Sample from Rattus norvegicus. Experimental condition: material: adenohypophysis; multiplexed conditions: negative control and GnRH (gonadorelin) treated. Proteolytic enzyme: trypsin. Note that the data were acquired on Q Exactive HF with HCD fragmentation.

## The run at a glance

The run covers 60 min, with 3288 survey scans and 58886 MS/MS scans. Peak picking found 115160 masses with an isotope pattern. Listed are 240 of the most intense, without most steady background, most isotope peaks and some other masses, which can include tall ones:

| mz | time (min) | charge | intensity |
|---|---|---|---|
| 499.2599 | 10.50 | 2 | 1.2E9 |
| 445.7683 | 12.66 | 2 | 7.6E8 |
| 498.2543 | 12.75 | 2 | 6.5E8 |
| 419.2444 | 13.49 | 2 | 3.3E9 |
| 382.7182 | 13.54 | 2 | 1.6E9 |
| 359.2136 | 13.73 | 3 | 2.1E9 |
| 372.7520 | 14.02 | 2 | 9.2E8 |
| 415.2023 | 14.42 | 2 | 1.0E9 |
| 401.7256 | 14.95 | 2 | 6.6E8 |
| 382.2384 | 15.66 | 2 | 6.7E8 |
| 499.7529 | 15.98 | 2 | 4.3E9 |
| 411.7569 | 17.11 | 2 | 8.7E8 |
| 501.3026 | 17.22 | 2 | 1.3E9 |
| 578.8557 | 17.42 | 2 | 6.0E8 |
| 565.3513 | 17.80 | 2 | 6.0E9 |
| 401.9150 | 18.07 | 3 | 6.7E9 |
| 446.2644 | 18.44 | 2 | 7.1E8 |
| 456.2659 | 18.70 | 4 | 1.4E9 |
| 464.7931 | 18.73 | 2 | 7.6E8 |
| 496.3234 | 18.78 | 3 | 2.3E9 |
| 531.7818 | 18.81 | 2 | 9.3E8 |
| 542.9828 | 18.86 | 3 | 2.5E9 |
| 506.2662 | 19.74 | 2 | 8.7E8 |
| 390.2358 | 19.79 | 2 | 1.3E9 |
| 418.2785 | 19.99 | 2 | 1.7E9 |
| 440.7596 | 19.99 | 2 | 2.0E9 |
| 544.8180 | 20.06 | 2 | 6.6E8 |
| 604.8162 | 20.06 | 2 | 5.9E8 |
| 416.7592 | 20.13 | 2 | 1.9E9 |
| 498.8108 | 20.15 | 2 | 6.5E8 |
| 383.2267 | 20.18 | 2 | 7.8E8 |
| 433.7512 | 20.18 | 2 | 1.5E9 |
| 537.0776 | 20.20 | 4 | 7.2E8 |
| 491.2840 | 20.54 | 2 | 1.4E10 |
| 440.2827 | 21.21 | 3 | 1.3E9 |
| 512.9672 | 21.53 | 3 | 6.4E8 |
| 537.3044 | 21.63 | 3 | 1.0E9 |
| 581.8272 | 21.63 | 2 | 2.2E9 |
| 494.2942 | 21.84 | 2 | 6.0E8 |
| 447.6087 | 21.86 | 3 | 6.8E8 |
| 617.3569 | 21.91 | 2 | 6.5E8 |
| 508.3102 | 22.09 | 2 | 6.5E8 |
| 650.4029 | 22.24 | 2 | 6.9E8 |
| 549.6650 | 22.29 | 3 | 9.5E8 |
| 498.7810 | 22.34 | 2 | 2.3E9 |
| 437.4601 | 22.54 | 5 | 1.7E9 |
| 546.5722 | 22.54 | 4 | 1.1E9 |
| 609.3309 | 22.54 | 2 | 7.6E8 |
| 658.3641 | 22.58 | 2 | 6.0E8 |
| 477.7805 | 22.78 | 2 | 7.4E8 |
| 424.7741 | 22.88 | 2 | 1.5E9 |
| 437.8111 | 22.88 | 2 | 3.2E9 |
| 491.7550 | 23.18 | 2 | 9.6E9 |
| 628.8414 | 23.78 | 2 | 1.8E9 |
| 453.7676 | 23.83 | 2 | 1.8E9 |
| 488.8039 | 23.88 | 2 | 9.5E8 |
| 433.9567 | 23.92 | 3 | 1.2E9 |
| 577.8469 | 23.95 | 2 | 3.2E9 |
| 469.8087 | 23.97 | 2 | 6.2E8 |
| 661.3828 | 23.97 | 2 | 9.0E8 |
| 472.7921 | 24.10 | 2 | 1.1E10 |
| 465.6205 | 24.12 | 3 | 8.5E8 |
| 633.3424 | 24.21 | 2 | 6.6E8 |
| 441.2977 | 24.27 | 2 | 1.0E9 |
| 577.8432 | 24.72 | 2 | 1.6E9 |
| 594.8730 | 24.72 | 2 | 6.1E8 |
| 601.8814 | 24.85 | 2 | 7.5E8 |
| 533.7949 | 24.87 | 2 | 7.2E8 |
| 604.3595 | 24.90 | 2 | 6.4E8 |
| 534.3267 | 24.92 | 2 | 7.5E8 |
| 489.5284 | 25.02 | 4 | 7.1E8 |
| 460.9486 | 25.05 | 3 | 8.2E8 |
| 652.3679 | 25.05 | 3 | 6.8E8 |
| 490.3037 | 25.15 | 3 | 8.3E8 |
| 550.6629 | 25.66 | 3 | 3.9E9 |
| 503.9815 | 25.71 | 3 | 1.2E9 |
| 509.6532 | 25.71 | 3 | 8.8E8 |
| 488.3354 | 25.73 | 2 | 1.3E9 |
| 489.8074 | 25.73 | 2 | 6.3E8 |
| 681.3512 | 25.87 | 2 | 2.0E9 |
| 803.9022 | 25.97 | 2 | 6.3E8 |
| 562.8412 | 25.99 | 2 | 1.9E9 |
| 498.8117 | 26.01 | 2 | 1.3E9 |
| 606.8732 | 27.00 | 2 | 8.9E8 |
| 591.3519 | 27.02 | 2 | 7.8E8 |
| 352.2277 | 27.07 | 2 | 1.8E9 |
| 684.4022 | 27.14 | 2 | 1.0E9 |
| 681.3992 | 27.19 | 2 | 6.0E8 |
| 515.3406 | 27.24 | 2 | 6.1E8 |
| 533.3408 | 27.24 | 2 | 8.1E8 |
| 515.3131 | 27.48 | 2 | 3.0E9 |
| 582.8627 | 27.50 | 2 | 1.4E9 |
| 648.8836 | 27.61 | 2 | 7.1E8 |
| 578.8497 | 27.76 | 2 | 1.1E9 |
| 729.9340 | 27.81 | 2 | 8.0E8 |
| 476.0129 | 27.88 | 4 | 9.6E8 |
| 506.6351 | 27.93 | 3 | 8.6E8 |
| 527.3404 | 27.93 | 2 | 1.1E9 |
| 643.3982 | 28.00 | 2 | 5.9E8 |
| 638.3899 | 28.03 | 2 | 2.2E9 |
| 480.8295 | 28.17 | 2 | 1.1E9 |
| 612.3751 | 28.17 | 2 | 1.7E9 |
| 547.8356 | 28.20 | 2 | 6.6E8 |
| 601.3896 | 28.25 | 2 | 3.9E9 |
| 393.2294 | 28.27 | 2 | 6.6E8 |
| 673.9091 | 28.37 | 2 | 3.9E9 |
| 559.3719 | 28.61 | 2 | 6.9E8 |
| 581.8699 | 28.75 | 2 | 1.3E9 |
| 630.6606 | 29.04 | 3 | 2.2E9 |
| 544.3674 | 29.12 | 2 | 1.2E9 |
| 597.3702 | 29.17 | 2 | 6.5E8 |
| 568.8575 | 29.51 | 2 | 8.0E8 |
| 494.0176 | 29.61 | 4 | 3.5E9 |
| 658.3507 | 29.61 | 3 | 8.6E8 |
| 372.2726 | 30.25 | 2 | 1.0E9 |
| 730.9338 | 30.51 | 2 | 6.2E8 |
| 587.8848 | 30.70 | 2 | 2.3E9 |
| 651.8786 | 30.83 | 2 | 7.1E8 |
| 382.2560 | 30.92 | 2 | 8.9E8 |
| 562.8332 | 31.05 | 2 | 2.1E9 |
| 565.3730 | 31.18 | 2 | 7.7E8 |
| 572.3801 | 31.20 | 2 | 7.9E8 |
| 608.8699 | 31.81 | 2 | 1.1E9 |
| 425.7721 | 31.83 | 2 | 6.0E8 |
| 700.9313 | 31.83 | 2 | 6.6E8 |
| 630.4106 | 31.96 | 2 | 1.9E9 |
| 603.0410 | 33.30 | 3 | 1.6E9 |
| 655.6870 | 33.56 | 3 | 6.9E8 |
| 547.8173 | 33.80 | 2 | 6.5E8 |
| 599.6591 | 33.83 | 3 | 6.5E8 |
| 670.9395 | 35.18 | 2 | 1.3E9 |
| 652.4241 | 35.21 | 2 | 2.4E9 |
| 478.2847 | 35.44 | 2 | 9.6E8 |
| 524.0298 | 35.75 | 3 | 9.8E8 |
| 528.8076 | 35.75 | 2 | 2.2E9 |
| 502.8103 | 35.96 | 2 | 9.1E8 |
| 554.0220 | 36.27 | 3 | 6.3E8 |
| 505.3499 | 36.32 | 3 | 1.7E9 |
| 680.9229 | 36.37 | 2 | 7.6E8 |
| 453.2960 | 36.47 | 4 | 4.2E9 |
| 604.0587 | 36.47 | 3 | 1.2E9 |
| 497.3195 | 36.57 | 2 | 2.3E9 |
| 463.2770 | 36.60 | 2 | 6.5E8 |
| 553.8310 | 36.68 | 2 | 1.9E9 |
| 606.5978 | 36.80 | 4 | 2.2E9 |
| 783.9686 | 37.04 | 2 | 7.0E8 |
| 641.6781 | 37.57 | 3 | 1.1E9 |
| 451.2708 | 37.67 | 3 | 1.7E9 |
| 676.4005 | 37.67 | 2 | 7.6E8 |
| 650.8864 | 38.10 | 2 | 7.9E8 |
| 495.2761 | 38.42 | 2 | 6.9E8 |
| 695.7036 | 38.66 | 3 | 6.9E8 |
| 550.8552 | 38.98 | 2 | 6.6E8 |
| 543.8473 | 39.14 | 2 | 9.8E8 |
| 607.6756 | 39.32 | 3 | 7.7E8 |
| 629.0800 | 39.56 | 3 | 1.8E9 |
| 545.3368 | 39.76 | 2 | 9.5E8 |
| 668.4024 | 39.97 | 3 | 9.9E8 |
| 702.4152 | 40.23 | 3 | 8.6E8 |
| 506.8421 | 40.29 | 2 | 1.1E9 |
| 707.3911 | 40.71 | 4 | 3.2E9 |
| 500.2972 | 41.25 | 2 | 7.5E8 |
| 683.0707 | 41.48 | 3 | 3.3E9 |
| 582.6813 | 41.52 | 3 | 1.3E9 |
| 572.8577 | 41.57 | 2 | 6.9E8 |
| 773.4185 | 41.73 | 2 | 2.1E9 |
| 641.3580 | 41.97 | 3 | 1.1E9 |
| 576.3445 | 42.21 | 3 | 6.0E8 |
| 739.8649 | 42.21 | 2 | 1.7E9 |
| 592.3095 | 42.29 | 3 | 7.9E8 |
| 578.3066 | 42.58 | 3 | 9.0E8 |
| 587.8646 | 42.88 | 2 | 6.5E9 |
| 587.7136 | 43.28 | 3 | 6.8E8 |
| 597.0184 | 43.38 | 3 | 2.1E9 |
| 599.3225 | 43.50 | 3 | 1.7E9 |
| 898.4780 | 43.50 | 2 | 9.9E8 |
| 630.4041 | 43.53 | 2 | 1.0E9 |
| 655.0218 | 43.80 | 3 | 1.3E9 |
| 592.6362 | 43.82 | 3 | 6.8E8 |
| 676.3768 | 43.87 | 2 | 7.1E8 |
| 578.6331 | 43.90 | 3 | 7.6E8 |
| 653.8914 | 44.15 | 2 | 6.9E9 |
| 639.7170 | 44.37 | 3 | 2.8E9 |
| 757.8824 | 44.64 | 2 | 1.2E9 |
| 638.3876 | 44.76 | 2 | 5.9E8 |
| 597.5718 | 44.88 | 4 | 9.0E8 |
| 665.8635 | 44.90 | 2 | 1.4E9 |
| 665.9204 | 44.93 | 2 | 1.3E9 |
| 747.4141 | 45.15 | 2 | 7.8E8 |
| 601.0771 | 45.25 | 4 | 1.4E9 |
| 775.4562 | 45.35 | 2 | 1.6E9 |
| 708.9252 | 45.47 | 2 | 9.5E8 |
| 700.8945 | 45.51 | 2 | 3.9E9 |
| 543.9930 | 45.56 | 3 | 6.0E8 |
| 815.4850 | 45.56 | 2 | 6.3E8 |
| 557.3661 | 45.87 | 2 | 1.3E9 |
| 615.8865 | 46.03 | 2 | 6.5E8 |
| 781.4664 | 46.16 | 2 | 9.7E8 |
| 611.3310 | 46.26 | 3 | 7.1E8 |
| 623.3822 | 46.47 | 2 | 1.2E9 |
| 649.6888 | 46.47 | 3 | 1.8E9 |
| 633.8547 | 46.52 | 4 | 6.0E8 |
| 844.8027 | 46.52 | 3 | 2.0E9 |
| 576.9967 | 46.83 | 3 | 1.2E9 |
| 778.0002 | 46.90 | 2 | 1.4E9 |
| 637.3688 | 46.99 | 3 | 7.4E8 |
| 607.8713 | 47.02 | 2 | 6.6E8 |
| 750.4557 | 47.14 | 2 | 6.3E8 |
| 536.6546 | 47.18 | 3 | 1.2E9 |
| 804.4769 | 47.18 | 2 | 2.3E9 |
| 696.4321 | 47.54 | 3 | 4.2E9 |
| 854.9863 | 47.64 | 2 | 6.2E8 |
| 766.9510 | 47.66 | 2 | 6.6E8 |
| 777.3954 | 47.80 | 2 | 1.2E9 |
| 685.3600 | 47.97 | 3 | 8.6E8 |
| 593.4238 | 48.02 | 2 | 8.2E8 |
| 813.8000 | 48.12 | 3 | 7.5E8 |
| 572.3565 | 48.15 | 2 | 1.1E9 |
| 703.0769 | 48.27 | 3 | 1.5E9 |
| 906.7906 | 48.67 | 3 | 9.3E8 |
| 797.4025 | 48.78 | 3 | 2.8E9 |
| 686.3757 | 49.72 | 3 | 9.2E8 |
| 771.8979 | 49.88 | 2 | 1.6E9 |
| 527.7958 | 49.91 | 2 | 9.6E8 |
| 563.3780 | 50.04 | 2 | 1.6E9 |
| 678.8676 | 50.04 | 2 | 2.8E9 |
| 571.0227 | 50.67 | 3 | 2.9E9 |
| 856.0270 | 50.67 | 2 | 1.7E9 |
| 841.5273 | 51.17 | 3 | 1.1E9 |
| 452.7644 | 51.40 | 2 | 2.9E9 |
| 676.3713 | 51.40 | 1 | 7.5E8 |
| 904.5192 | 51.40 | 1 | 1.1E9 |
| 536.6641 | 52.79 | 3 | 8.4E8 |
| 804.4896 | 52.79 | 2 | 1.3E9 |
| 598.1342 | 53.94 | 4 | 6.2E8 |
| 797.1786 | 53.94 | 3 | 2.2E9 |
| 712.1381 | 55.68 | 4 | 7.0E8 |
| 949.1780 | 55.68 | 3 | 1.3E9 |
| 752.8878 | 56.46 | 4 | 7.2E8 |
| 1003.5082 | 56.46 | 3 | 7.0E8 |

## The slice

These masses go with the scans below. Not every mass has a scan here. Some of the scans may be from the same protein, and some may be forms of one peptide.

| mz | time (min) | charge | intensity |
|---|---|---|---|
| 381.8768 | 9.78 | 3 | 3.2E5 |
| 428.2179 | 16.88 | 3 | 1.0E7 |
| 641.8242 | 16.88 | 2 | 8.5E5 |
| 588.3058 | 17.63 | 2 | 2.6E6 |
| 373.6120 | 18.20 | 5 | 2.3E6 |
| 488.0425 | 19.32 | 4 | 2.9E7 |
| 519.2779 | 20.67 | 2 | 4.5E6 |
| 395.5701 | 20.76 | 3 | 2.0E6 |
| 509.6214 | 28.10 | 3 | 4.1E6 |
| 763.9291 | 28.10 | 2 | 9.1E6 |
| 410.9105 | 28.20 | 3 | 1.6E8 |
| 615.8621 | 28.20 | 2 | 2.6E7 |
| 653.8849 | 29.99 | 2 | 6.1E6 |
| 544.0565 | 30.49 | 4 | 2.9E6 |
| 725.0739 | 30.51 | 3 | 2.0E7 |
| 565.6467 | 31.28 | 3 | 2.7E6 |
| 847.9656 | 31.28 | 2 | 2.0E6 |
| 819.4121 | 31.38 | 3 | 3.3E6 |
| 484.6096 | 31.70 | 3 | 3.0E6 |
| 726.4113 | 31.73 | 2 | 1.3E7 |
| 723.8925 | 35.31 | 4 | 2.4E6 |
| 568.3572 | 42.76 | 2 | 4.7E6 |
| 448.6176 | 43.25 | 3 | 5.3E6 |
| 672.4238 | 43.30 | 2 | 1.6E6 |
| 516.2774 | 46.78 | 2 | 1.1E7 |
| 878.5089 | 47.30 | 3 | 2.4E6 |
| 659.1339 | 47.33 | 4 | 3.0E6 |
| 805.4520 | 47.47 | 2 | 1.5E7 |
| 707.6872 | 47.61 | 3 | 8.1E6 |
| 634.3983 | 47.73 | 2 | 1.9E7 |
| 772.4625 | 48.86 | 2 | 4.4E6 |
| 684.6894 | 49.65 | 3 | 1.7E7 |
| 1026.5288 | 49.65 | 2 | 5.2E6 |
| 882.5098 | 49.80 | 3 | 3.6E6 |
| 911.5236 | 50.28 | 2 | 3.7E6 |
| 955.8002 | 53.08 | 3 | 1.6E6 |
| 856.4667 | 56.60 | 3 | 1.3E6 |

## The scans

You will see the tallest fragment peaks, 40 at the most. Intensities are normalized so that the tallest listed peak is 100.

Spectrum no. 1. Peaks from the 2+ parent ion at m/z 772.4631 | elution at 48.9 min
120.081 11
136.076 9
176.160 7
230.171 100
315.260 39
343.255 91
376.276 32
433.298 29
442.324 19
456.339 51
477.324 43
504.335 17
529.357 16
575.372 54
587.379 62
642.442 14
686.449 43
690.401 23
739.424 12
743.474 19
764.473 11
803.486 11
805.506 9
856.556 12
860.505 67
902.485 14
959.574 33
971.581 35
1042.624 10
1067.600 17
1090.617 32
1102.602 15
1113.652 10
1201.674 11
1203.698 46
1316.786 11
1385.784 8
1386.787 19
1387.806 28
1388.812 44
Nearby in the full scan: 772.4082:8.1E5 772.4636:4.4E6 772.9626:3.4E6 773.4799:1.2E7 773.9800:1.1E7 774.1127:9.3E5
Rank 1: (+229.16)-LVSLYFDTK(+229.16) (99%)
Source protein: 26S proteasome non-ATPase regulatory subunit 11 (Psmd11, F1LMZ8)
Annotated peaks:
ion	m/z
y1	376.276
y2	477.324
y4	739.424
y5	902.485
y7	1102.602
y8	1201.674
b1	343.255
b2	442.324
b3	529.357
b4	642.442
b5	805.506
b7	1067.600
a1	315.260
imm. F	120.081
imm. Y	136.076
intact tag	230.171

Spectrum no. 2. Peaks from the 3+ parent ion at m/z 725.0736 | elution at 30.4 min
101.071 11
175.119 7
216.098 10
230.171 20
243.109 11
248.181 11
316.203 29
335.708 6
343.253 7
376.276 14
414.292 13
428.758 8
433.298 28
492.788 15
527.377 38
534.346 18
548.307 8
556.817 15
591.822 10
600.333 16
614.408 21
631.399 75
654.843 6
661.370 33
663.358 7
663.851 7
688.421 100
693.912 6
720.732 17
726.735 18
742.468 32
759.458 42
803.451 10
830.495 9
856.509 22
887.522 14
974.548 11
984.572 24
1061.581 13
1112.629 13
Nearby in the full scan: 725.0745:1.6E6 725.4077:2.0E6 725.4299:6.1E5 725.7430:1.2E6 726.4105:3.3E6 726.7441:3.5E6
Rank 1: (+229.16)-LALSQNQQSSGAAGPTGK(+229.16) (99%)
Source protein: Luc7-like protein (Luc7l3, D3ZFB2)
Annotated peaks:
ion	m/z
y1	376.276
y2	433.298
y3	534.346
y4	631.399
y4^2	316.203
y5	688.421
y6	759.458
y7	830.495
y8	887.522
y9	974.548
y10	1061.581
b1	343.253
b2	414.292
b3	527.377
b4	614.408
b5	742.468
b6	856.509
b7	984.572
b8	1112.629
y5-H2O^2	335.708
int(SQ)	216.098
int(QN)	243.109
imm. Q	101.071
intact tag	230.171

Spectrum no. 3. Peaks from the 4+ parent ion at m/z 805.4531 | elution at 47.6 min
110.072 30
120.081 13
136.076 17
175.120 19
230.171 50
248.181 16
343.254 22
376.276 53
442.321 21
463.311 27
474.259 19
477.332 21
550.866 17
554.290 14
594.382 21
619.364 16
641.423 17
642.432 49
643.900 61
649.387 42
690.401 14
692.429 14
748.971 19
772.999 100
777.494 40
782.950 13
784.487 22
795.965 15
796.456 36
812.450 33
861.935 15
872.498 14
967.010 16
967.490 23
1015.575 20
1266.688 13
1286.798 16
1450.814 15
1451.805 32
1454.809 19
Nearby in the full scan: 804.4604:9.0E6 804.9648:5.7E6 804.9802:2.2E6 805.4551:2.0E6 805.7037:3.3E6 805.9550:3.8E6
Rank 1: (+229.16)-K(+229.16)GPLVFGEPIAASLGTDGTHYWSK(+229.16) (90%)
Source protein: Dihydropyrimidinase-related protein 1 (Crmp1, Q62950)
Annotated peaks:
ion	m/z
y1	376.276
y2	463.311
y3	649.387
y4	812.450
y7^2	554.290
y14^2	861.935
y16^2	967.010
b5^2	477.332
b6^2	550.866
b8	1286.798
b8^2	643.900
b9^2	692.429
b10^2	748.971
b11^2	784.487
imm. H	110.072
imm. F	120.081
imm. Y	136.076
intact tag	230.171

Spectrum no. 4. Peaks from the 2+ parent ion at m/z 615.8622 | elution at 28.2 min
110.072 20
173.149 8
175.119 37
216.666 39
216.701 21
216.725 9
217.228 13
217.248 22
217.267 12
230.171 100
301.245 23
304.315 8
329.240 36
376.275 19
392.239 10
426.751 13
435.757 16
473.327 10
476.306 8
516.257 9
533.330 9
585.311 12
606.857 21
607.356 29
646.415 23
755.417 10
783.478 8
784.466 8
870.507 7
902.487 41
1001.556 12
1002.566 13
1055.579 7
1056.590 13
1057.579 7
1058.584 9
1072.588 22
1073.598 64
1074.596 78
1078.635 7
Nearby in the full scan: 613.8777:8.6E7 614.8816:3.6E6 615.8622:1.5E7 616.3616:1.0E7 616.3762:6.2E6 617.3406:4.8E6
Rank 1: (+229.16)-VFGLHSVSR (99%)
Source protein: Dihydropyrimidinase-related protein 1 (Crmp1, Q62950)
Annotated peaks:
ion	m/z
y1	175.119
y5	585.311
y7	755.417
y8	902.487
b1	329.240
b2	476.306
b3	533.330
b4	646.415
b5	783.478
b5^2	392.239
b6	870.507
b6^2	435.757
b6-H2O^2	426.751
a1	301.245
precursor-H2O^2	606.857
precursor-NH3^2	607.356
imm. H	110.072
intact tag	230.171

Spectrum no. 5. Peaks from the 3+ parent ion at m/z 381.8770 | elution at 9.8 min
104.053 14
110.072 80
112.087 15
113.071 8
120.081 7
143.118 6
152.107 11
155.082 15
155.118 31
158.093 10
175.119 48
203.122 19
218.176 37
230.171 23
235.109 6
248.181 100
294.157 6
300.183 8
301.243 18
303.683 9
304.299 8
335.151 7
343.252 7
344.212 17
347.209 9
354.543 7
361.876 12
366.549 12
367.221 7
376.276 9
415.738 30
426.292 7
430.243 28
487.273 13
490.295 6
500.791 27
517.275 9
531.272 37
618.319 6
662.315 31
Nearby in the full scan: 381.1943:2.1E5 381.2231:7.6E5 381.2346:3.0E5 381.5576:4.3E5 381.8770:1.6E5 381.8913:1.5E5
Rank 1: (+229.16)-LM(+15.99)HSPTGR (99%)
Source protein: Regulator of G-protein signaling 19 (Rgs19, O70521)
Annotated peaks:
ion	m/z
y1	175.119
y4	430.243
y5	517.275
b1	343.252
b2	490.295
y1-NH3	158.093
b2-CH4SO	426.292
imm. M	104.053
imm. H	110.072
imm. R-NH3	112.087
intact tag	230.171

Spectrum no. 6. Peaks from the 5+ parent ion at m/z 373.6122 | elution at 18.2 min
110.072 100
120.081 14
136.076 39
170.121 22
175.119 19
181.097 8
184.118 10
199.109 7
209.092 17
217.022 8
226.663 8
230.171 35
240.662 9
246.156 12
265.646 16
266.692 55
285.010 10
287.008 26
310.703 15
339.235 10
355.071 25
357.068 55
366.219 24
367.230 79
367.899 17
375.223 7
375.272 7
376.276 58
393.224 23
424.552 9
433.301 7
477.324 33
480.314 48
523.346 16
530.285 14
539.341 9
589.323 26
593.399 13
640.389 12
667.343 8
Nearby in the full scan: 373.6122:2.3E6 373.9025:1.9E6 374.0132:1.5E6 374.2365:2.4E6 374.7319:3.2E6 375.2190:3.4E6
Rank 1: (+229.16)-HLLPEHIQHHFAR (99%)
Source protein: Mitochondrial intermediate peptidase (Mipep, Q01992)
Annotated peaks:
ion	m/z
y1	175.119
y2	246.156
y3	393.224
y4	530.285
y4^2	265.646
y5	667.343
y10^3	424.552
b1	367.230
b1^2	184.118
b2	480.314
b2^2	240.662
b3	593.399
a1	339.235
imm. H	110.072
imm. F	120.081
intact tag	230.171

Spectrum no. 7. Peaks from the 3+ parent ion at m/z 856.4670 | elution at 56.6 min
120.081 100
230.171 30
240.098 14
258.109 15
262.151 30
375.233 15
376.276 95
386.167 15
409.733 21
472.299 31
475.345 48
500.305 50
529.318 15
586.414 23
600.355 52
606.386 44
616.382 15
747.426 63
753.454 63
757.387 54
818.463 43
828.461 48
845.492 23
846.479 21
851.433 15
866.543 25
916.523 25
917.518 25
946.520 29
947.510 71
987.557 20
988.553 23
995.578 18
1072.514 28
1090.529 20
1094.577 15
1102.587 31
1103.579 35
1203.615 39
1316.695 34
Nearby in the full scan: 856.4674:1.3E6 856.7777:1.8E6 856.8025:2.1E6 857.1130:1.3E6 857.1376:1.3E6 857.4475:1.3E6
Rank 1: (+229.16)-LEPGDDFSLIQQEIFMVK(+229.16) (98%)
Source protein: Mitogen-activated protein kinase kinase kinase kinase (Map4k5, A0A8I6AJ75)
Annotated peaks:
ion	m/z
y1	376.276
y2	475.345
y3	606.386
y4	753.454
y5	866.543
y6	995.578
b2	472.299
b8	1090.529
b9	1203.615
b10	1316.695
b8-H2O	1072.514
int(QQE)	386.167
imm. F	120.081
intact tag	230.171

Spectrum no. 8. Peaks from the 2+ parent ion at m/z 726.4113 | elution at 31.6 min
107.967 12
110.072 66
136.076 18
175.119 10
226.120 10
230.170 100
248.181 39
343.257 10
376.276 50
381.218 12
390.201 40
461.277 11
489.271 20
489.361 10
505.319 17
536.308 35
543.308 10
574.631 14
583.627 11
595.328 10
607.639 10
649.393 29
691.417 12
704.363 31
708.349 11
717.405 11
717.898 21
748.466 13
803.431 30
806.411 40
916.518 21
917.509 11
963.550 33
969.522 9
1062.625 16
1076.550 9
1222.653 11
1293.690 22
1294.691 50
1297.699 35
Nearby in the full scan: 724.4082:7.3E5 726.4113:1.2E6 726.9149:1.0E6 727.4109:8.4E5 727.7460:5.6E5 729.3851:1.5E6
Rank 1: (+229.16)-C(+57.02)VSQVIC(+57.02)K(+229.16) (99%)
Source protein: Complement component receptor 1-like protein (Cr1l, Q63135)
Annotated peaks:
ion	m/z
y1	376.276
y2	536.308
y3	649.393
y4	748.466
y6	963.550
y7	1062.625
b1	390.201
b2	489.271
b4	704.363
b5	803.431
b6	916.518
b7	1076.550
a2	461.277
precursor-H2O^2	717.405
precursor-NH3^2	717.898
intact tag	230.170

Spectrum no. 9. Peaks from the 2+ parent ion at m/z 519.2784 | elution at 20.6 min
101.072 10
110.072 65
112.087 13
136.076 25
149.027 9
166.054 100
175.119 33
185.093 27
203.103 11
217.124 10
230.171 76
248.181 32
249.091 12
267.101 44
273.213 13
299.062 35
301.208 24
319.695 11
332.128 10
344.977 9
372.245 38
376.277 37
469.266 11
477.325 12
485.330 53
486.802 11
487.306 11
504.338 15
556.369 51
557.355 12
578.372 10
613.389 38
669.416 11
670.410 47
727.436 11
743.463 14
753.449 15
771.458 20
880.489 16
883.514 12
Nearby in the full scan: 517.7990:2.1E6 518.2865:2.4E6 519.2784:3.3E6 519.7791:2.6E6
Rank 1: (+229.16)-AALAGGTTM(+15.99) (99%)
Source protein: Dihydropyrimidinase-related protein 1 (Crmp1, Q62950) (or a close relative)
Annotated peaks:
ion	m/z
y1	166.054
y2	267.101
b1	301.208
b2	372.245
b3	485.330
b4	556.369
b5	613.389
b6	670.410
b7	771.458
y2-CH4SO	203.103
y2-H2O	249.091
b7-H2O	753.449
a1	273.213
a7	743.463
intact tag	230.171

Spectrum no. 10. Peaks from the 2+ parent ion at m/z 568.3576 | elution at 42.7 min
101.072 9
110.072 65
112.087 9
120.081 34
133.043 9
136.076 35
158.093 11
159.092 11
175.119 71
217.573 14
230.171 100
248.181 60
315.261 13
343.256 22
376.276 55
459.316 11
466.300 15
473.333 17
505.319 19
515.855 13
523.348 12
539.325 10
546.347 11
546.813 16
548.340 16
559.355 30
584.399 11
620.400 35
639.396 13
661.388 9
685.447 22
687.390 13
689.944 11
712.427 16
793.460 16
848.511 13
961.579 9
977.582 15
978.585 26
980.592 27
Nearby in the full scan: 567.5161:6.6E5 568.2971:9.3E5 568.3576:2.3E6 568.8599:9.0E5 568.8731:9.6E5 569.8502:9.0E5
Rank 1: (+229.16)-LAGITYLR (90%) / (+229.16)-LLQTLYR (5%)
More than one sequence is compatible with the scan.
Source protein: Peroxisome biogenesis factor 10 (Pex10, D3ZC81)
Annotated peaks (first sequence):
ion	m/z
y1	175.119
y7	793.460
b1	343.256
b4	584.399
b5	685.447
b6	848.511
y1-NH3	158.093
a1	315.261
precursor-H2O^2	559.355
imm. R-NH3	112.087
imm. Y	136.076
intact tag	230.171

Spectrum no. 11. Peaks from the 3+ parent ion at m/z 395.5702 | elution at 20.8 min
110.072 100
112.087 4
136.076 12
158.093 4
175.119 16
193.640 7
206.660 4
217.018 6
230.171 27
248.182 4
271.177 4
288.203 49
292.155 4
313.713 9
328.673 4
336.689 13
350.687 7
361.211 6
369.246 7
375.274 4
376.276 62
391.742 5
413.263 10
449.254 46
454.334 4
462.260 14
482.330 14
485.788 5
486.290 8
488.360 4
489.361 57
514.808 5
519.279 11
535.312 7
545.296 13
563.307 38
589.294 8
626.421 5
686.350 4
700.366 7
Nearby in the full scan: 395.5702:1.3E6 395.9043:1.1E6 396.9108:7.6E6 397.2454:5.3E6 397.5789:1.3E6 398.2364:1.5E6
Rank 1: (+229.16)-RLPGEDLR (99%)
Source protein: Peroxisome biogenesis factor 10 (Pex10, D3ZC81)
Annotated peaks:
ion	m/z
y1	175.119
y2	288.203
y5	589.294
y6	686.350
b1^2	193.640
b5^2	391.742
b6^2	449.254
y1-NH3	158.093
y2-NH3	271.177
b2-NH3	482.330
imm. R-NH3	112.087
intact tag	230.171

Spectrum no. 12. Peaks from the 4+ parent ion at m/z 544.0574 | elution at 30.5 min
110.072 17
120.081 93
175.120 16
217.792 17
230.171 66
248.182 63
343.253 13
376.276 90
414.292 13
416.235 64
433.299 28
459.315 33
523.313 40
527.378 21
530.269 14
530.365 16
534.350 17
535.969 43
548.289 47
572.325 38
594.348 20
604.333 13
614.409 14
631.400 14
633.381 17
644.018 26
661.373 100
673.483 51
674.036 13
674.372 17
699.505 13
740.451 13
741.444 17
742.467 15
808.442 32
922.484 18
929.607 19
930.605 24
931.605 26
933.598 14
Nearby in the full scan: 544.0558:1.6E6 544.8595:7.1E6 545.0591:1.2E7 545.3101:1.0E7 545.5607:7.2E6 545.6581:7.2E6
The same neutral mass as scan 2, at another charge and at about the same time. The peaks in common include that scan's b2, b3, b4, b5, y1, y2, y3 and y4.
Rank 1: (+229.16)-LALSQNQQSSGAAGPTGK(+229.16) (99%)
Source protein: Luc7-like protein (Luc7l3, D3ZFB2)
Annotated peaks:
ion	m/z
y1	376.276
y2	433.299
y3	534.350
y4	631.400
b1	343.253
b2	414.292
b3	527.378
b4	614.409
b5	742.467
y6-H2O	741.444
intact tag	230.171
Likely interfering peptide: (+229.16)-SSGSLFNNAM(+15.99)K(+229.16)/3 at m/z 543.96, with y2 523.313, b4 548.289, y3 594.348, b5 661.373, b6 808.442, b7 922.484

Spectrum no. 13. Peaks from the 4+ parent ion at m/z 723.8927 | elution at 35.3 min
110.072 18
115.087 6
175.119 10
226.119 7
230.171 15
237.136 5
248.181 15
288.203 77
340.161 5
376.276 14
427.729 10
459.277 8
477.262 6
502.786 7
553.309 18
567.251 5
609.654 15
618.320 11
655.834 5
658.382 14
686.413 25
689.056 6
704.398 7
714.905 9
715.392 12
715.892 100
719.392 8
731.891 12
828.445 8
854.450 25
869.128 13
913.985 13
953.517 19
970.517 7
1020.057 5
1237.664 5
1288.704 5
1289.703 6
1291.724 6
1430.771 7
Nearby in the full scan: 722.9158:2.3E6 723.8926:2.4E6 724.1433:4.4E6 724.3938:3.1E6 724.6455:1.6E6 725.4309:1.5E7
Rank 1: (+229.16)-K(+229.16)QC(+57.02)ETPLDPQNGIVHVNTDIR (99%)
Source protein: Complement component receptor 1-like protein (Cr1l, Q63135)
Annotated peaks:
ion	m/z
y1	175.119
y2	288.203
y5	618.320
y7	854.450
y7^2	427.729
y8	953.517
y8^2	477.262
y11	1237.664
y13^2	731.891
b4^2	502.786
b5^2	553.309
b7^2	658.382
b8	1430.771
b8^2	715.892
b10^2	828.445
b12^2	913.985
b13^2	970.517
b14^2	1020.057
b19^3	869.128
precursor-H2O^4	719.392
int(PQ)	226.119
int(VH)	237.136
int(PQN)	340.161
imm. H	110.072
intact tag	230.171

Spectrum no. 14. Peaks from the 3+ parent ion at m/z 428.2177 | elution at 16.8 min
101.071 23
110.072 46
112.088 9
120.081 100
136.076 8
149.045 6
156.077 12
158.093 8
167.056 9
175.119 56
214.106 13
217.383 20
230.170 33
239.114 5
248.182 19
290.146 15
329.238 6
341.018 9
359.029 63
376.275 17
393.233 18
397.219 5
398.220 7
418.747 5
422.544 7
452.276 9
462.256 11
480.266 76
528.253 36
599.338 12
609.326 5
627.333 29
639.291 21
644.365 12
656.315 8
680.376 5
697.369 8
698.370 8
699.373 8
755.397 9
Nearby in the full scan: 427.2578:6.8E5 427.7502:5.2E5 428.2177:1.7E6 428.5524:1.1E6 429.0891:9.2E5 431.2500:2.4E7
Rank 1: (+229.16)-YSFQTHDR (99%)
Source protein: RAC-alpha serine/threonine-protein kinase (Akt1, P47196)
Annotated peaks:
ion	m/z
y1	175.119
y2	290.146
y3^2	214.106
y4	528.253
y5	656.315
b1	393.233
b2	480.266
b3	627.333
b4	755.397
y1-NH3	158.093
y5-NH3	639.291
b2-H2O	462.256
b3-H2O	609.326
a2	452.276
a3	599.338
precursor-NH3^3	422.544
int(TH)	239.114
imm. Q	101.071
imm. H	110.072
imm. R-NH3	112.088
imm. F	120.081
imm. Y	136.076
intact tag	230.170

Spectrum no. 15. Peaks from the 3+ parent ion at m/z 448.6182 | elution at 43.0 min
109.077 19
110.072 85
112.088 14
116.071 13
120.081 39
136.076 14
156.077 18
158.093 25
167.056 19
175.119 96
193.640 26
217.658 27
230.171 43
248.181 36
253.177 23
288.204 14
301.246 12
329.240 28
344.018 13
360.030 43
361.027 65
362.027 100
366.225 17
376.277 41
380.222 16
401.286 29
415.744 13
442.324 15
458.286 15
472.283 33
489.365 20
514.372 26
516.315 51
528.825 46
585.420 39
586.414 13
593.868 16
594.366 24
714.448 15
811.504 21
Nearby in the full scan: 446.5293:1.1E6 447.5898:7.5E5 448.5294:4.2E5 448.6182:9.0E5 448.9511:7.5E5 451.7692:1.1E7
Rank 1: (+229.16)-RFPEALLLR (99%)
Source protein: Carboxypeptidase (Ctsa, A6JXC2)
Annotated peaks:
ion	m/z
y1	175.119
y2	288.204
y3	401.286
y4	514.372
y6	714.448
y7	811.504
b1^2	193.640
b4^2	380.222
b5^2	415.744
b6^2	472.283
b7^2	528.825
y1-NH3	158.093
b2-NH3	516.315
imm. R-NH3	112.088
imm. F	120.081
intact tag	230.171

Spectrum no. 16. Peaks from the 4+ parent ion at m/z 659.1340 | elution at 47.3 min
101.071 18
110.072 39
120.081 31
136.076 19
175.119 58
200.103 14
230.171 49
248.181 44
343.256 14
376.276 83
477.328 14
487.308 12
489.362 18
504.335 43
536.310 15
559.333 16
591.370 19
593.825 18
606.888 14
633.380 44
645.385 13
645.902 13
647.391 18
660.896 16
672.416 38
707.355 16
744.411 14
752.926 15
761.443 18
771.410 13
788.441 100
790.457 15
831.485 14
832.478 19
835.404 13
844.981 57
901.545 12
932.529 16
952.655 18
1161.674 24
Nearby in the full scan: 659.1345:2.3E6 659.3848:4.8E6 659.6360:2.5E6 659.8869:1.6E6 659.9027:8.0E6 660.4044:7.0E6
Rank 1: (+229.16)-GLGAVILVHAENGDLIAQEQK(+229.16) (90%)
Source protein: Dihydropyrimidinase-related protein 1 (Crmp1, Q62950)
Annotated peaks:
ion	m/z
y1	376.276
y2	504.335
y3	633.380
y4	761.443
y5	832.478
b8	952.655
b11^2	645.385
b14^2	788.441
b15^2	844.981
y2-NH3	487.308
y4-NH3	744.411
int(AQ)	200.103
imm. Q	101.071
imm. H	110.072
intact tag	230.171
Likely interfering peptide: (+229.16)-SELIPYLVR/2 at m/z 659.90, with y1 175.119, b3 559.333, y5 647.391, b4 672.416, b6 932.529

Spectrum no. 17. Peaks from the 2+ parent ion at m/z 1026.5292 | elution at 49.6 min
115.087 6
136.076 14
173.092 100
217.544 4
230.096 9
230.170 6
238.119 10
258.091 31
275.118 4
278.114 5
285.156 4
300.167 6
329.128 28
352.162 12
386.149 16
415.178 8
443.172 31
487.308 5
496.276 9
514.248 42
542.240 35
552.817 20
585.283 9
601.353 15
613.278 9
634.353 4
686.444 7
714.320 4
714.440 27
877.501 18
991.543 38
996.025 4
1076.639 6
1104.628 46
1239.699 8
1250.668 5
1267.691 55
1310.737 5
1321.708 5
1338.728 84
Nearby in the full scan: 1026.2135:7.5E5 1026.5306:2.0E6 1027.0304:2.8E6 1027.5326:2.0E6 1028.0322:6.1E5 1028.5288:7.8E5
Rank 1: (+229.16)-SGLNIYNLYAPC(+57.02)AGGVPG (99%)
Source protein: Carboxypeptidase (Ctsa, A6JXC2)
Annotated peaks:
ion	m/z
y2	173.092
y8	714.320
b3	487.308
b4	601.353
b5	714.440
b6	877.501
b7	991.543
b8	1104.628
b9	1267.691
b10	1338.728
b9-NH3	1250.668
b10-NH3	1321.708
a5	686.444
a8	1076.639
a9	1239.699
a10	1310.737
int(PC(+57.02)-CO)	230.096
int(PC(+57.02))	258.091
int(YN)	278.114
int(GLN)	285.156
int(APC(+57.02))	329.128
int(PC(+57.02)AG)	386.149
int(PC(+57.02)AGG)	443.172
int(PC(+57.02)AGGV)	542.240
imm. Y	136.076
intact tag	230.170

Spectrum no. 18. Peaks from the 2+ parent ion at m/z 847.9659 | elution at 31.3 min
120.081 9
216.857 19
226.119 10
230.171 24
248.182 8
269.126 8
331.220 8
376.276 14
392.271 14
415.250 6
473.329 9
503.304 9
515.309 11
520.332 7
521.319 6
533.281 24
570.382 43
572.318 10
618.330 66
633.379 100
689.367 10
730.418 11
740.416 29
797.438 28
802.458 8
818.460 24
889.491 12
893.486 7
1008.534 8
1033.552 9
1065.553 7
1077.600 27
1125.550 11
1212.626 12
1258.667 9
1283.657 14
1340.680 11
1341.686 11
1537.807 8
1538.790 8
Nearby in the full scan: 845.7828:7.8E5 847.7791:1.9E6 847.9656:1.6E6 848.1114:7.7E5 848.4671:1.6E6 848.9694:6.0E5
Rank 1: (+229.16)-TTAN(+0.98)AIYC(+57.02)PPK(+229.16) (99%)
Source protein: 26S proteasome non-ATPase regulatory subunit 11 (Psmd11, F1LMZ8)
Annotated peaks:
ion	m/z
y1	376.276
y2	473.329
y3	570.382
y4	730.418
y5	893.486
y7	1077.600
b1	331.220
b3	503.304
b4	618.330
b5	689.367
b6	802.458
b8	1125.550
intact tag	230.171

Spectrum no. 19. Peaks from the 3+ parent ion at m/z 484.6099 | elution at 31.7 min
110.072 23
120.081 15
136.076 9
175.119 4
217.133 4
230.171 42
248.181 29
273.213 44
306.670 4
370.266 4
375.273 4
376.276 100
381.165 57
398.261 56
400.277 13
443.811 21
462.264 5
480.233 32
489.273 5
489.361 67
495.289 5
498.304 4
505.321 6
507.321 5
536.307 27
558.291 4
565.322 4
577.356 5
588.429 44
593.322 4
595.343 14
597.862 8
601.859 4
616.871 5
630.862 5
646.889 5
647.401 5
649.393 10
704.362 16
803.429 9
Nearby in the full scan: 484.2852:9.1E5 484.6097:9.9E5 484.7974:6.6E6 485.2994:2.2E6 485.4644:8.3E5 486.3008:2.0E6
Same neutral mass as scan 8, in a different charge state and at about the same time. Shared peaks include scan 8's b2, b4, b5, y1, y2 and y3.
Rank 1: (+229.16)-C(+57.02)VSQVIC(+57.02)K(+229.16) (99%)
Source protein: Complement component receptor 1-like protein (Cr1l, Q63135)
Annotated peaks:
ion	m/z
y1	376.276
y2	536.307
y3	649.393
b2	489.273
b4	704.362
b5	803.429
b3-H2O	558.291
intact tag	230.171

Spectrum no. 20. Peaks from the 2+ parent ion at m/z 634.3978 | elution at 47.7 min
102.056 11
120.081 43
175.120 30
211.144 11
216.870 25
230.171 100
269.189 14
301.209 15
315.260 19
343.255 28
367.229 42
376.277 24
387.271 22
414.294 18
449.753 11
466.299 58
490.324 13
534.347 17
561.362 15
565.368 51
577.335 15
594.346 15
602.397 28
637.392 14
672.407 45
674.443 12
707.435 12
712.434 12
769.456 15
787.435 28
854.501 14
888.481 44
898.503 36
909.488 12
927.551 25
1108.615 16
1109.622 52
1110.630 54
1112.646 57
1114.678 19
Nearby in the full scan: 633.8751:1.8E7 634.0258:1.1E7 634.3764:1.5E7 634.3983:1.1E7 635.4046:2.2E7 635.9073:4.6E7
Rank 1: (+229.16)-ALFLMSK(+229.16) (99%)
Source protein: Mitogen-activated protein kinase kinase kinase kinase (Map4k5, A0A8I6AJ75)
Annotated peaks:
ion	m/z
y1	376.277
y3	594.346
y4	707.435
y5	854.501
b1	301.209
b2	414.294
b3	561.362
b4	674.443
imm. F	120.081
intact tag	230.171

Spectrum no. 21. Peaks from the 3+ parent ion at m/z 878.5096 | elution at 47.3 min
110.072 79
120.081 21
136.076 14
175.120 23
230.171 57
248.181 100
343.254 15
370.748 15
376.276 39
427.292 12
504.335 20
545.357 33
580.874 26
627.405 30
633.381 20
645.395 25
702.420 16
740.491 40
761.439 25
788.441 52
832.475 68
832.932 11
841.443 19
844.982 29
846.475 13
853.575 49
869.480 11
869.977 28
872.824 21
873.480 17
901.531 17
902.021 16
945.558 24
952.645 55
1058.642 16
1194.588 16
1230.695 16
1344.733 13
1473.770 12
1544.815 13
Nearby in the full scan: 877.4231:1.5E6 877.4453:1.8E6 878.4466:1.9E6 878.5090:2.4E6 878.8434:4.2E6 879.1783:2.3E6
The same neutral mass as scan 16, in a different charge state and at about the same time. Recurring here: that scan's b11^2, b14^2, b15^2, y1, y2, y3, y4 and y5.
Rank 1: (+229.16)-GLGAVILVHAENGDLIAQEQK(+229.16) (98%)
Source protein: Dihydropyrimidinase-related protein 1 (Crmp1, Q62950)
Annotated peaks:
ion	m/z
y1	376.276
y2	504.335
y3	633.381
y4	761.439
y5	832.475
y6	945.558
y7	1058.642
y9	1230.695
y10	1344.733
y11	1473.770
y12	1544.815
y13^2	841.443
b5	627.405
b6	740.491
b7	853.575
b8	952.645
b9^2	545.357
b10^2	580.874
b11^2	645.395
b12^2	702.420
b14^2	788.441
b15^2	844.982
b16^2	901.531
y13-NH3^2	832.932
precursor-NH3^3	872.824
imm. H	110.072
intact tag	230.171

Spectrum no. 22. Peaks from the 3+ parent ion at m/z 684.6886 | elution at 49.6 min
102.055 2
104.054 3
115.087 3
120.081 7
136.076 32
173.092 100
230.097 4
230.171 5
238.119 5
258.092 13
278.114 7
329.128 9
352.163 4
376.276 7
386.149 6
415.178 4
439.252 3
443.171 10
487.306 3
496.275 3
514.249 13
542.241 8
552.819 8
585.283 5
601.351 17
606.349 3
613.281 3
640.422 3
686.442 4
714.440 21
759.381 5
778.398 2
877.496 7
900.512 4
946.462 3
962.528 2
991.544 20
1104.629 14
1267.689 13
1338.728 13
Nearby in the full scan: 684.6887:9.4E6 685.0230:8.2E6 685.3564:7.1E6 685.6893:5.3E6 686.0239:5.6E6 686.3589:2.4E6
The same neutral mass as scan 17, in a different charge state and at about the same time. The peaks in common include that scan's b4, b5, b6, b7, b8, b9, b10 and y2.
Rank 1: (+229.16)-SGLNIYNLYAPC(+57.02)AGGVPG (99%)
Source protein: Carboxypeptidase (Ctsa, A6JXC2)
Annotated peaks:
ion	m/z
y2	173.092
b3	487.306
b4	601.351
b5	714.440
b6	877.496
b7	991.544
b8	1104.629
b9	1267.689
b10	1338.728
a5	686.442
int(PC(+57.02)-CO)	230.097
int(PC(+57.02))	258.092
int(YN)	278.114
int(APC(+57.02))	329.128
int(PC(+57.02)AG)	386.149
int(PC(+57.02)AGG)	443.171
int(PC(+57.02)AGGV)	542.241
imm. Y	136.076
intact tag	230.171

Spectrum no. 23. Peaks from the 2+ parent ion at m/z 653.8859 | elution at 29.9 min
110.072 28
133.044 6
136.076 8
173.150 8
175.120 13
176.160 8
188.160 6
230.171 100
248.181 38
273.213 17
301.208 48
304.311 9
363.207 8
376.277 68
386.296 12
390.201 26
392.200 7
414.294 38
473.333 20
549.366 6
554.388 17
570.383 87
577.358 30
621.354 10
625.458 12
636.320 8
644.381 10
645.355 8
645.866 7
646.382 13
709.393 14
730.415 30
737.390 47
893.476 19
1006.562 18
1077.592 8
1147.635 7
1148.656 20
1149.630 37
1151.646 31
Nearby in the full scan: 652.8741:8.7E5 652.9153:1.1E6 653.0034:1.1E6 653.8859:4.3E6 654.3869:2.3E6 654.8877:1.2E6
Against scan 18, this peptide measures about 388.16 Da lighter. Recurring here: that scan's y1, y2, y3, y4 and y5. Moved by the same mass: that scan's b5 to 301.208 (b1 here), b6 to 414.294 (b2 here), b8 to 737.390 (b4 here).
Rank 1: (+229.16)-AIYC(+57.02)PPK(+229.16) (99%)
Source protein: 26S proteasome non-ATPase regulatory subunit 11 (Psmd11, F1LMZ8)
Annotated peaks:
ion	m/z
y1	376.277
y2	473.333
y3	570.383
y4	730.415
y5	893.476
y6	1006.562
b1	301.208
b2	414.294
b3	577.358
b4	737.390
a1	273.213
a2	386.296
a3	549.366
a4	709.393
imm. C(cam)	133.044
imm. Y	136.076
intact tag	230.171

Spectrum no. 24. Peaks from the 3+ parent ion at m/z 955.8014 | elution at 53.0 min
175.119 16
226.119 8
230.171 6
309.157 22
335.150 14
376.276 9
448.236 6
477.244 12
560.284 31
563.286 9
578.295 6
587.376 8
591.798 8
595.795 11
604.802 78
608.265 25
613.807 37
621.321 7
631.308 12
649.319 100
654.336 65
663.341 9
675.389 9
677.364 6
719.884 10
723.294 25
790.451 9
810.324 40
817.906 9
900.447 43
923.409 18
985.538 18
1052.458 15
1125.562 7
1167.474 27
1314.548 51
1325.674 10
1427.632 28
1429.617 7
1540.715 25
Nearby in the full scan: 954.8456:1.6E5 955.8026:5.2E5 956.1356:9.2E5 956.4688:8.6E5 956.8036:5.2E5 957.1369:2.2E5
Rank 1: (+229.16)-AC(+57.02)STPPGPQTVLIFDELSDC(+57.02)LC(+57.02)R (99%)
Source protein: Mitochondrial intermediate peptidase (Mipep, Q01992)
Annotated peaks:
ion	m/z
y1	175.119
y2	335.150
y3	448.236
y4	608.265
y5	723.294
y6	810.324
y7	923.409
y8	1052.458
y9	1167.474
y10	1314.548
y11	1427.632
y12	1540.715
b4	649.319
b7	900.447
b9	1125.562
b11	1325.674
b4-H2O	631.308
a4	621.321
int(PQ)	226.119
int(PPGPQ)	477.244
int(PPGPQT)	578.295
intact tag	230.171

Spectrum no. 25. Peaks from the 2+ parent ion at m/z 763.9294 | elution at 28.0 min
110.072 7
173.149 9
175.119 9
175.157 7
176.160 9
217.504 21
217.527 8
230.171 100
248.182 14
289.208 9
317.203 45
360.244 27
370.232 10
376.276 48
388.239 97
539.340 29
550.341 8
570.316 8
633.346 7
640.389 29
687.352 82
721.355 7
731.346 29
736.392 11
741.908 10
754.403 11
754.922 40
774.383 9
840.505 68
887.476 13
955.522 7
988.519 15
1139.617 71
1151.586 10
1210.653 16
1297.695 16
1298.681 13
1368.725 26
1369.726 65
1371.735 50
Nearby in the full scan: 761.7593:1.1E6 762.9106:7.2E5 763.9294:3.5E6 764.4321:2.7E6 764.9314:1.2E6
Rank 1: (+229.16)-SAPSDSLTYK(+229.16) (99%)
Source protein: Rab3 GTPase-activating protein catalytic subunit (Rab3gap1, F1LP59)
Annotated peaks:
ion	m/z
y1	376.276
y2	539.340
y3	640.389
y5	840.505
y8	1139.617
y8^2	570.316
y9	1210.653
b1	317.203
b2	388.239
b5	687.352
b6	774.383
b7	887.476
b8	988.519
b9	1151.586
b2-H2O	370.232
a1	289.208
a2	360.244
precursor-H2O^2	754.922
intact tag	230.171

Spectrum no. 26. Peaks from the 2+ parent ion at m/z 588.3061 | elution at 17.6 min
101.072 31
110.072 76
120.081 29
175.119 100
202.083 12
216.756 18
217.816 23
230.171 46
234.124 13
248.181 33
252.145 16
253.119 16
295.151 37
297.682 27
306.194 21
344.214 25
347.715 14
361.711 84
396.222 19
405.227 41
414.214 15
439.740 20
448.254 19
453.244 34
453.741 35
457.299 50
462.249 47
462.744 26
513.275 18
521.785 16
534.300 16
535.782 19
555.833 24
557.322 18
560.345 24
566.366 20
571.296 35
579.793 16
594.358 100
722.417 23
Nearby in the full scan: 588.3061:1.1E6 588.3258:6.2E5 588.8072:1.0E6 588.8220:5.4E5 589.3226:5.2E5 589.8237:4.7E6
Rank 1: (+229.16)-NLHQSNFS (99%)
Source protein: Dihydropyrimidinase-related protein 1 (Crmp1, Q62950)
Annotated peaks:
ion	m/z
y2	253.119
b1	344.214
b2	457.299
b3	594.358
b4	722.417
b4^2	361.711
b5^2	405.227
b6^2	462.249
b7^2	535.782
b5-H2O^2	396.222
b6-H2O^2	453.244
b6-NH3^2	453.741
a3	566.366
precursor-NH3^2	579.793
int(SN)	202.083
imm. Q	101.072
imm. H	110.072
imm. F	120.081
intact tag	230.171

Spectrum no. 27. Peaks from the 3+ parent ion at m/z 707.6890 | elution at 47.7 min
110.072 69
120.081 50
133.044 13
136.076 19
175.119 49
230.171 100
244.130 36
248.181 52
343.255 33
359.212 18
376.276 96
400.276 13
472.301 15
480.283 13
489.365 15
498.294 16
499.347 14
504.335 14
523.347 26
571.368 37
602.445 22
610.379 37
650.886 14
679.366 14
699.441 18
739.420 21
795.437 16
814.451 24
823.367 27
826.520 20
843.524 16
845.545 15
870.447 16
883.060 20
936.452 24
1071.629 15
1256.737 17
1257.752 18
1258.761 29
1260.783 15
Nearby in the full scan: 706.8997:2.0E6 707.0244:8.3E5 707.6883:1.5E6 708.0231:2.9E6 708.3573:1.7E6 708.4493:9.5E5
Rank 1: (+229.16)-M(+15.99)QSAC(+57.02)LLSDMESFK(+229.16) (99%)
Source protein: Rab3 GTPase-activating protein catalytic subunit (Rab3gap1, F1LP59)
Annotated peaks:
ion	m/z
y1	376.276
y2	523.347
y3	610.379
y4	739.420
b5	823.367
b6	936.452
imm. F	120.081
imm. C(cam)	133.044
intact tag	230.171

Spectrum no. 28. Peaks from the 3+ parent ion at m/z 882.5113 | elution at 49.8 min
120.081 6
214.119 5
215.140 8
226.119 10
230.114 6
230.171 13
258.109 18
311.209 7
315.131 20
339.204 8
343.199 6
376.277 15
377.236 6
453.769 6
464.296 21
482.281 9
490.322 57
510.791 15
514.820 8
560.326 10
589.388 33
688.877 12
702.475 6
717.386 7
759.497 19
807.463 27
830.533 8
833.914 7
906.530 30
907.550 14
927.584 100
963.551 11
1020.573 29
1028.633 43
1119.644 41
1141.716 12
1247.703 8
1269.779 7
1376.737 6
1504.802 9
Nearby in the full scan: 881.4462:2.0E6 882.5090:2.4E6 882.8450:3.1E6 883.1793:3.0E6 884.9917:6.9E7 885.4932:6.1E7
Rank 1: (+229.16)-FLPGYVGGVQEGAITPAGIVNK(+229.16) (99%)
Source protein: 7-dehydrocholesterol reductase (Dhcr7, Q9Z2Z8)
Annotated peaks:
ion	m/z
y1	376.277
y3	589.388
y4	702.475
y5	759.497
y6	830.533
y7	927.584
y7^2	464.296
y8	1028.633
y8^2	514.820
y9	1141.716
y11	1269.779
b1	377.236
b2	490.322
b5	807.463
b6	906.530
b7	963.551
b8	1020.573
b9	1119.644
b10	1247.703
b11	1376.737
b13	1504.802
int(VN)	214.119
int(IT)	215.140
int(PAG)	226.119
int(QE-CO)	230.114
int(QE)	258.109
int(QEG)	315.131
int(PAGI)	339.204
int(GAIT)	343.199
imm. F	120.081
intact tag	230.171

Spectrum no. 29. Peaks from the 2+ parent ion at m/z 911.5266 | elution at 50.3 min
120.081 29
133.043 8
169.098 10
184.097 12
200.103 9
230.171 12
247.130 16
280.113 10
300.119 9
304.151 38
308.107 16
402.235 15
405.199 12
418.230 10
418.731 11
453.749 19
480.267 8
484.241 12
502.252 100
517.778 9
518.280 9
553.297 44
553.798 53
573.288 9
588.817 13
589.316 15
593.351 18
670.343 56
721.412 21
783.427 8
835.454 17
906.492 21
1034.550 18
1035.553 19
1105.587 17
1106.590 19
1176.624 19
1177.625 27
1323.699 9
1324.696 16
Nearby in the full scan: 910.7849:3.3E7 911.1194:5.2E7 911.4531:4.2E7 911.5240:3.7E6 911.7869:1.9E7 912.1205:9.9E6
Rank 1: (+229.16)-LGIFGDTEDVLGK(+229.16) (55%) / (+229.16)-LPNSVASHIRLTER (15%)
More than one sequence is compatible with the scan.
Source protein: Sarcoplasmic/endoplasmic reticulum calcium ATPase 3 (Atp2a3, P18596), if the peptide is right
Annotated peaks (first sequence):
ion	m/z
y8	1105.587
y8^2	553.297
y9-NH3^2	573.288
imm. F	120.081
intact tag	230.171
y8^2 M+1	553.798
y8 M+1	1106.590

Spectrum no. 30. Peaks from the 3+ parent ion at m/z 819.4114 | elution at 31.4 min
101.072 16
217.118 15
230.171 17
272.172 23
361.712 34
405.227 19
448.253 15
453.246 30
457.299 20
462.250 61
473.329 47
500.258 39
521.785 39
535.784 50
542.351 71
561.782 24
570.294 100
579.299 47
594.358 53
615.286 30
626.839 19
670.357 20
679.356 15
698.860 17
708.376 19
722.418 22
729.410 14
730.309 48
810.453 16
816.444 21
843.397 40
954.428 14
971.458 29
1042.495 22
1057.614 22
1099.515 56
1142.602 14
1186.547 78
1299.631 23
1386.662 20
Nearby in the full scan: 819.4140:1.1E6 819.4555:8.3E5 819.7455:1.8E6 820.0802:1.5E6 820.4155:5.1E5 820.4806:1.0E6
Against scan 26, this peptide measures about 1280.61 Da heavier. Shared peaks include that scan's b2, b3, b4, b4^2, b5^2, b6^2 and b7^2.
Rank 1: (+229.16)-NLHQSNFSLSGAQIDDNNPR (99%)
Source protein: Dihydropyrimidinase-related protein 1 (Crmp1, Q62950)
Annotated peaks:
ion	m/z
y2	272.172
y4	500.258
y5	615.286
y6	730.309
y7	843.397
y8	971.458
y9	1042.495
y10	1099.515
y11	1186.547
y12	1299.631
y13	1386.662
b2	457.299
b3	594.358
b4	722.418
b4^2	361.712
b5^2	405.227
b6^2	462.250
b7^2	535.784
b8^2	579.299
b10^2	679.356
y8-NH3	954.428
b6-H2O^2	453.246
b8-H2O^2	570.294
b9-H2O^2	626.839
b10-H2O^2	670.357
b11-H2O^2	698.860
imm. Q	101.072
intact tag	230.171

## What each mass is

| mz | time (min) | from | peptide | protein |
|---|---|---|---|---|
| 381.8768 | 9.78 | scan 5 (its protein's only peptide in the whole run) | (+229.16)-LM(+15.99)HSPTGR | Rgs19 (rests on one peptide) |
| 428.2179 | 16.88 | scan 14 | (+229.16)-YSFQTHDR | Akt1 |
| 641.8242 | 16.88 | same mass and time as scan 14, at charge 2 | (+229.16)-YSFQTHDR | Akt1 |
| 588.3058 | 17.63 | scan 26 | (+229.16)-NLHQSNFS | Crmp1 |
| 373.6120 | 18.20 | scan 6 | (+229.16)-HLLPEHIQHHFAR | Mipep |
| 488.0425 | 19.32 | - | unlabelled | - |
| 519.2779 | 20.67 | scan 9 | (+229.16)-AALAGGTTM(+15.99) | Crmp1 (or a close relative) |
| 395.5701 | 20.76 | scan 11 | (+229.16)-RLPGEDLR | Pex10 |
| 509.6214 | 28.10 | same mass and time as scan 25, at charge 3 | (+229.16)-SAPSDSLTYK(+229.16) | Rab3gap1 |
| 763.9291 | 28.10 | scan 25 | (+229.16)-SAPSDSLTYK(+229.16) | Rab3gap1 |
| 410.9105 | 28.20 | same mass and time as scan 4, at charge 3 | (+229.16)-VFGLHSVSR | Crmp1 |
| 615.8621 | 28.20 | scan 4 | (+229.16)-VFGLHSVSR | Crmp1 |
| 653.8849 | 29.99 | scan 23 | (+229.16)-AIYC(+57.02)PPK(+229.16) | Psmd11 |
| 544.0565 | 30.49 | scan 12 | (+229.16)-LALSQNQQSSGAAGPTGK(+229.16) | Luc7l3 |
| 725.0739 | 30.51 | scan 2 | (+229.16)-LALSQNQQSSGAAGPTGK(+229.16) | Luc7l3 |
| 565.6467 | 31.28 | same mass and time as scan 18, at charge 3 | (+229.16)-TTAN(+0.98)AIYC(+57.02)PPK(+229.16) | Psmd11 |
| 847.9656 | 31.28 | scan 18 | (+229.16)-TTAN(+0.98)AIYC(+57.02)PPK(+229.16) | Psmd11 |
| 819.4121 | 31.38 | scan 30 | (+229.16)-NLHQSNFSLSGAQIDDNNPR | Crmp1 |
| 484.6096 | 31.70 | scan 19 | (+229.16)-C(+57.02)VSQVIC(+57.02)K(+229.16) | Cr1l |
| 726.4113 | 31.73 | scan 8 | (+229.16)-C(+57.02)VSQVIC(+57.02)K(+229.16) | Cr1l |
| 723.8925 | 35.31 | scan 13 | (+229.16)-K(+229.16)QC(+57.02)ETPLDPQNGIVHVNTDIR | Cr1l |
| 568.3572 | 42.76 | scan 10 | (+229.16)-LAGITYLR | Pex10 |
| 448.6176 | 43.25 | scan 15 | (+229.16)-RFPEALLLR | Ctsa |
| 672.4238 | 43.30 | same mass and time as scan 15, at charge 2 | (+229.16)-RFPEALLLR | Ctsa |
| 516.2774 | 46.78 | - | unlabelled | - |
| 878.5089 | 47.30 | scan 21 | (+229.16)-GLGAVILVHAENGDLIAQEQK(+229.16) | Crmp1 |
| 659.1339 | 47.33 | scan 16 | (+229.16)-GLGAVILVHAENGDLIAQEQK(+229.16) | Crmp1 |
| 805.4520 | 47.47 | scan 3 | (+229.16)-K(+229.16)GPLVFGEPIAASLGTDGTHYWSK(+229.16) | Crmp1 |
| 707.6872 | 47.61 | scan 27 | (+229.16)-M(+15.99)QSAC(+57.02)LLSDMESFK(+229.16) | Rab3gap1 |
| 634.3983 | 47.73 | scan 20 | (+229.16)-ALFLMSK(+229.16) | Map4k5 |
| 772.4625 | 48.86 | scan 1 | (+229.16)-LVSLYFDTK(+229.16) | Psmd11 |
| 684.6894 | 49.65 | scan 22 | (+229.16)-SGLNIYNLYAPC(+57.02)AGGVPG | Ctsa |
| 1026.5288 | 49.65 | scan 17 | (+229.16)-SGLNIYNLYAPC(+57.02)AGGVPG | Ctsa |
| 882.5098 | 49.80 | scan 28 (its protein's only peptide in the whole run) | (+229.16)-FLPGYVGGVQEGAITPAGIVNK(+229.16) | Dhcr7 (rests on one peptide) |
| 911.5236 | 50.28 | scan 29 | (+229.16)-LGIFGDTEDVLGK(+229.16) (uncertain) | Atp2a3, if the peptide is right |
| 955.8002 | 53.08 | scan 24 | (+229.16)-AC(+57.02)STPPGPQTVLIFDELSDC(+57.02)LC(+57.02)R | Mipep |
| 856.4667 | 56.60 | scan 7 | (+229.16)-LEPGDDFSLIQQEIFMVK(+229.16) | Map4k5 |

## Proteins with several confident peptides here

- Scans 1, 18 and 23: 3 peptides of 26S proteasome non-ATPase regulatory subunit 11 (Psmd11, F1LMZ8). These scans cover residues 133-141 and 195-205 of its 422 residues.
- Scans 3, 4, 9, 16, 21, 26 and 30: 6 peptides of Dihydropyrimidinase-related protein 1 (Crmp1, Q62950). These scans cover residues 95-103, 190-210, 270-293, 488-496 and 533-552 of its 572 residues. 1 of the peptides could also come from a close relative.
- Scans 6 and 24: 2 peptides of Mitochondrial intermediate peptidase (Mipep, Q01992). These scans cover residues 93-115 and 230-242 of its 710 residues.
- Scans 7 and 20: 2 peptides of Mitogen-activated protein kinase kinase kinase kinase (Map4k5, A0A8I6AJ75). These scans cover residues 53-70 and 226-232 of its 853 residues.
- Scans 8, 13 and 19: 2 peptides of Complement component receptor 1-like protein (Cr1l, Q63135). These scans cover residues 97-117 and 413-420 of its 559 residues.
- Scans 10 and 11: 2 peptides of Peroxisome biogenesis factor 10 (Pex10, D3ZC81). These scans cover residues 193-200 and 203-210 of its 324 residues.
- Scans 15, 17 and 22: 2 peptides of Carboxypeptidase (Ctsa, A6JXC2). These scans cover residues 283-300 and 325-333 of its 493 residues.
- Scans 25 and 27: 2 peptides of Rab3 GTPase-activating protein catalytic subunit (Rab3gap1, F1LP59). These scans cover residues 475-484 and 700-713 of its 1014 residues.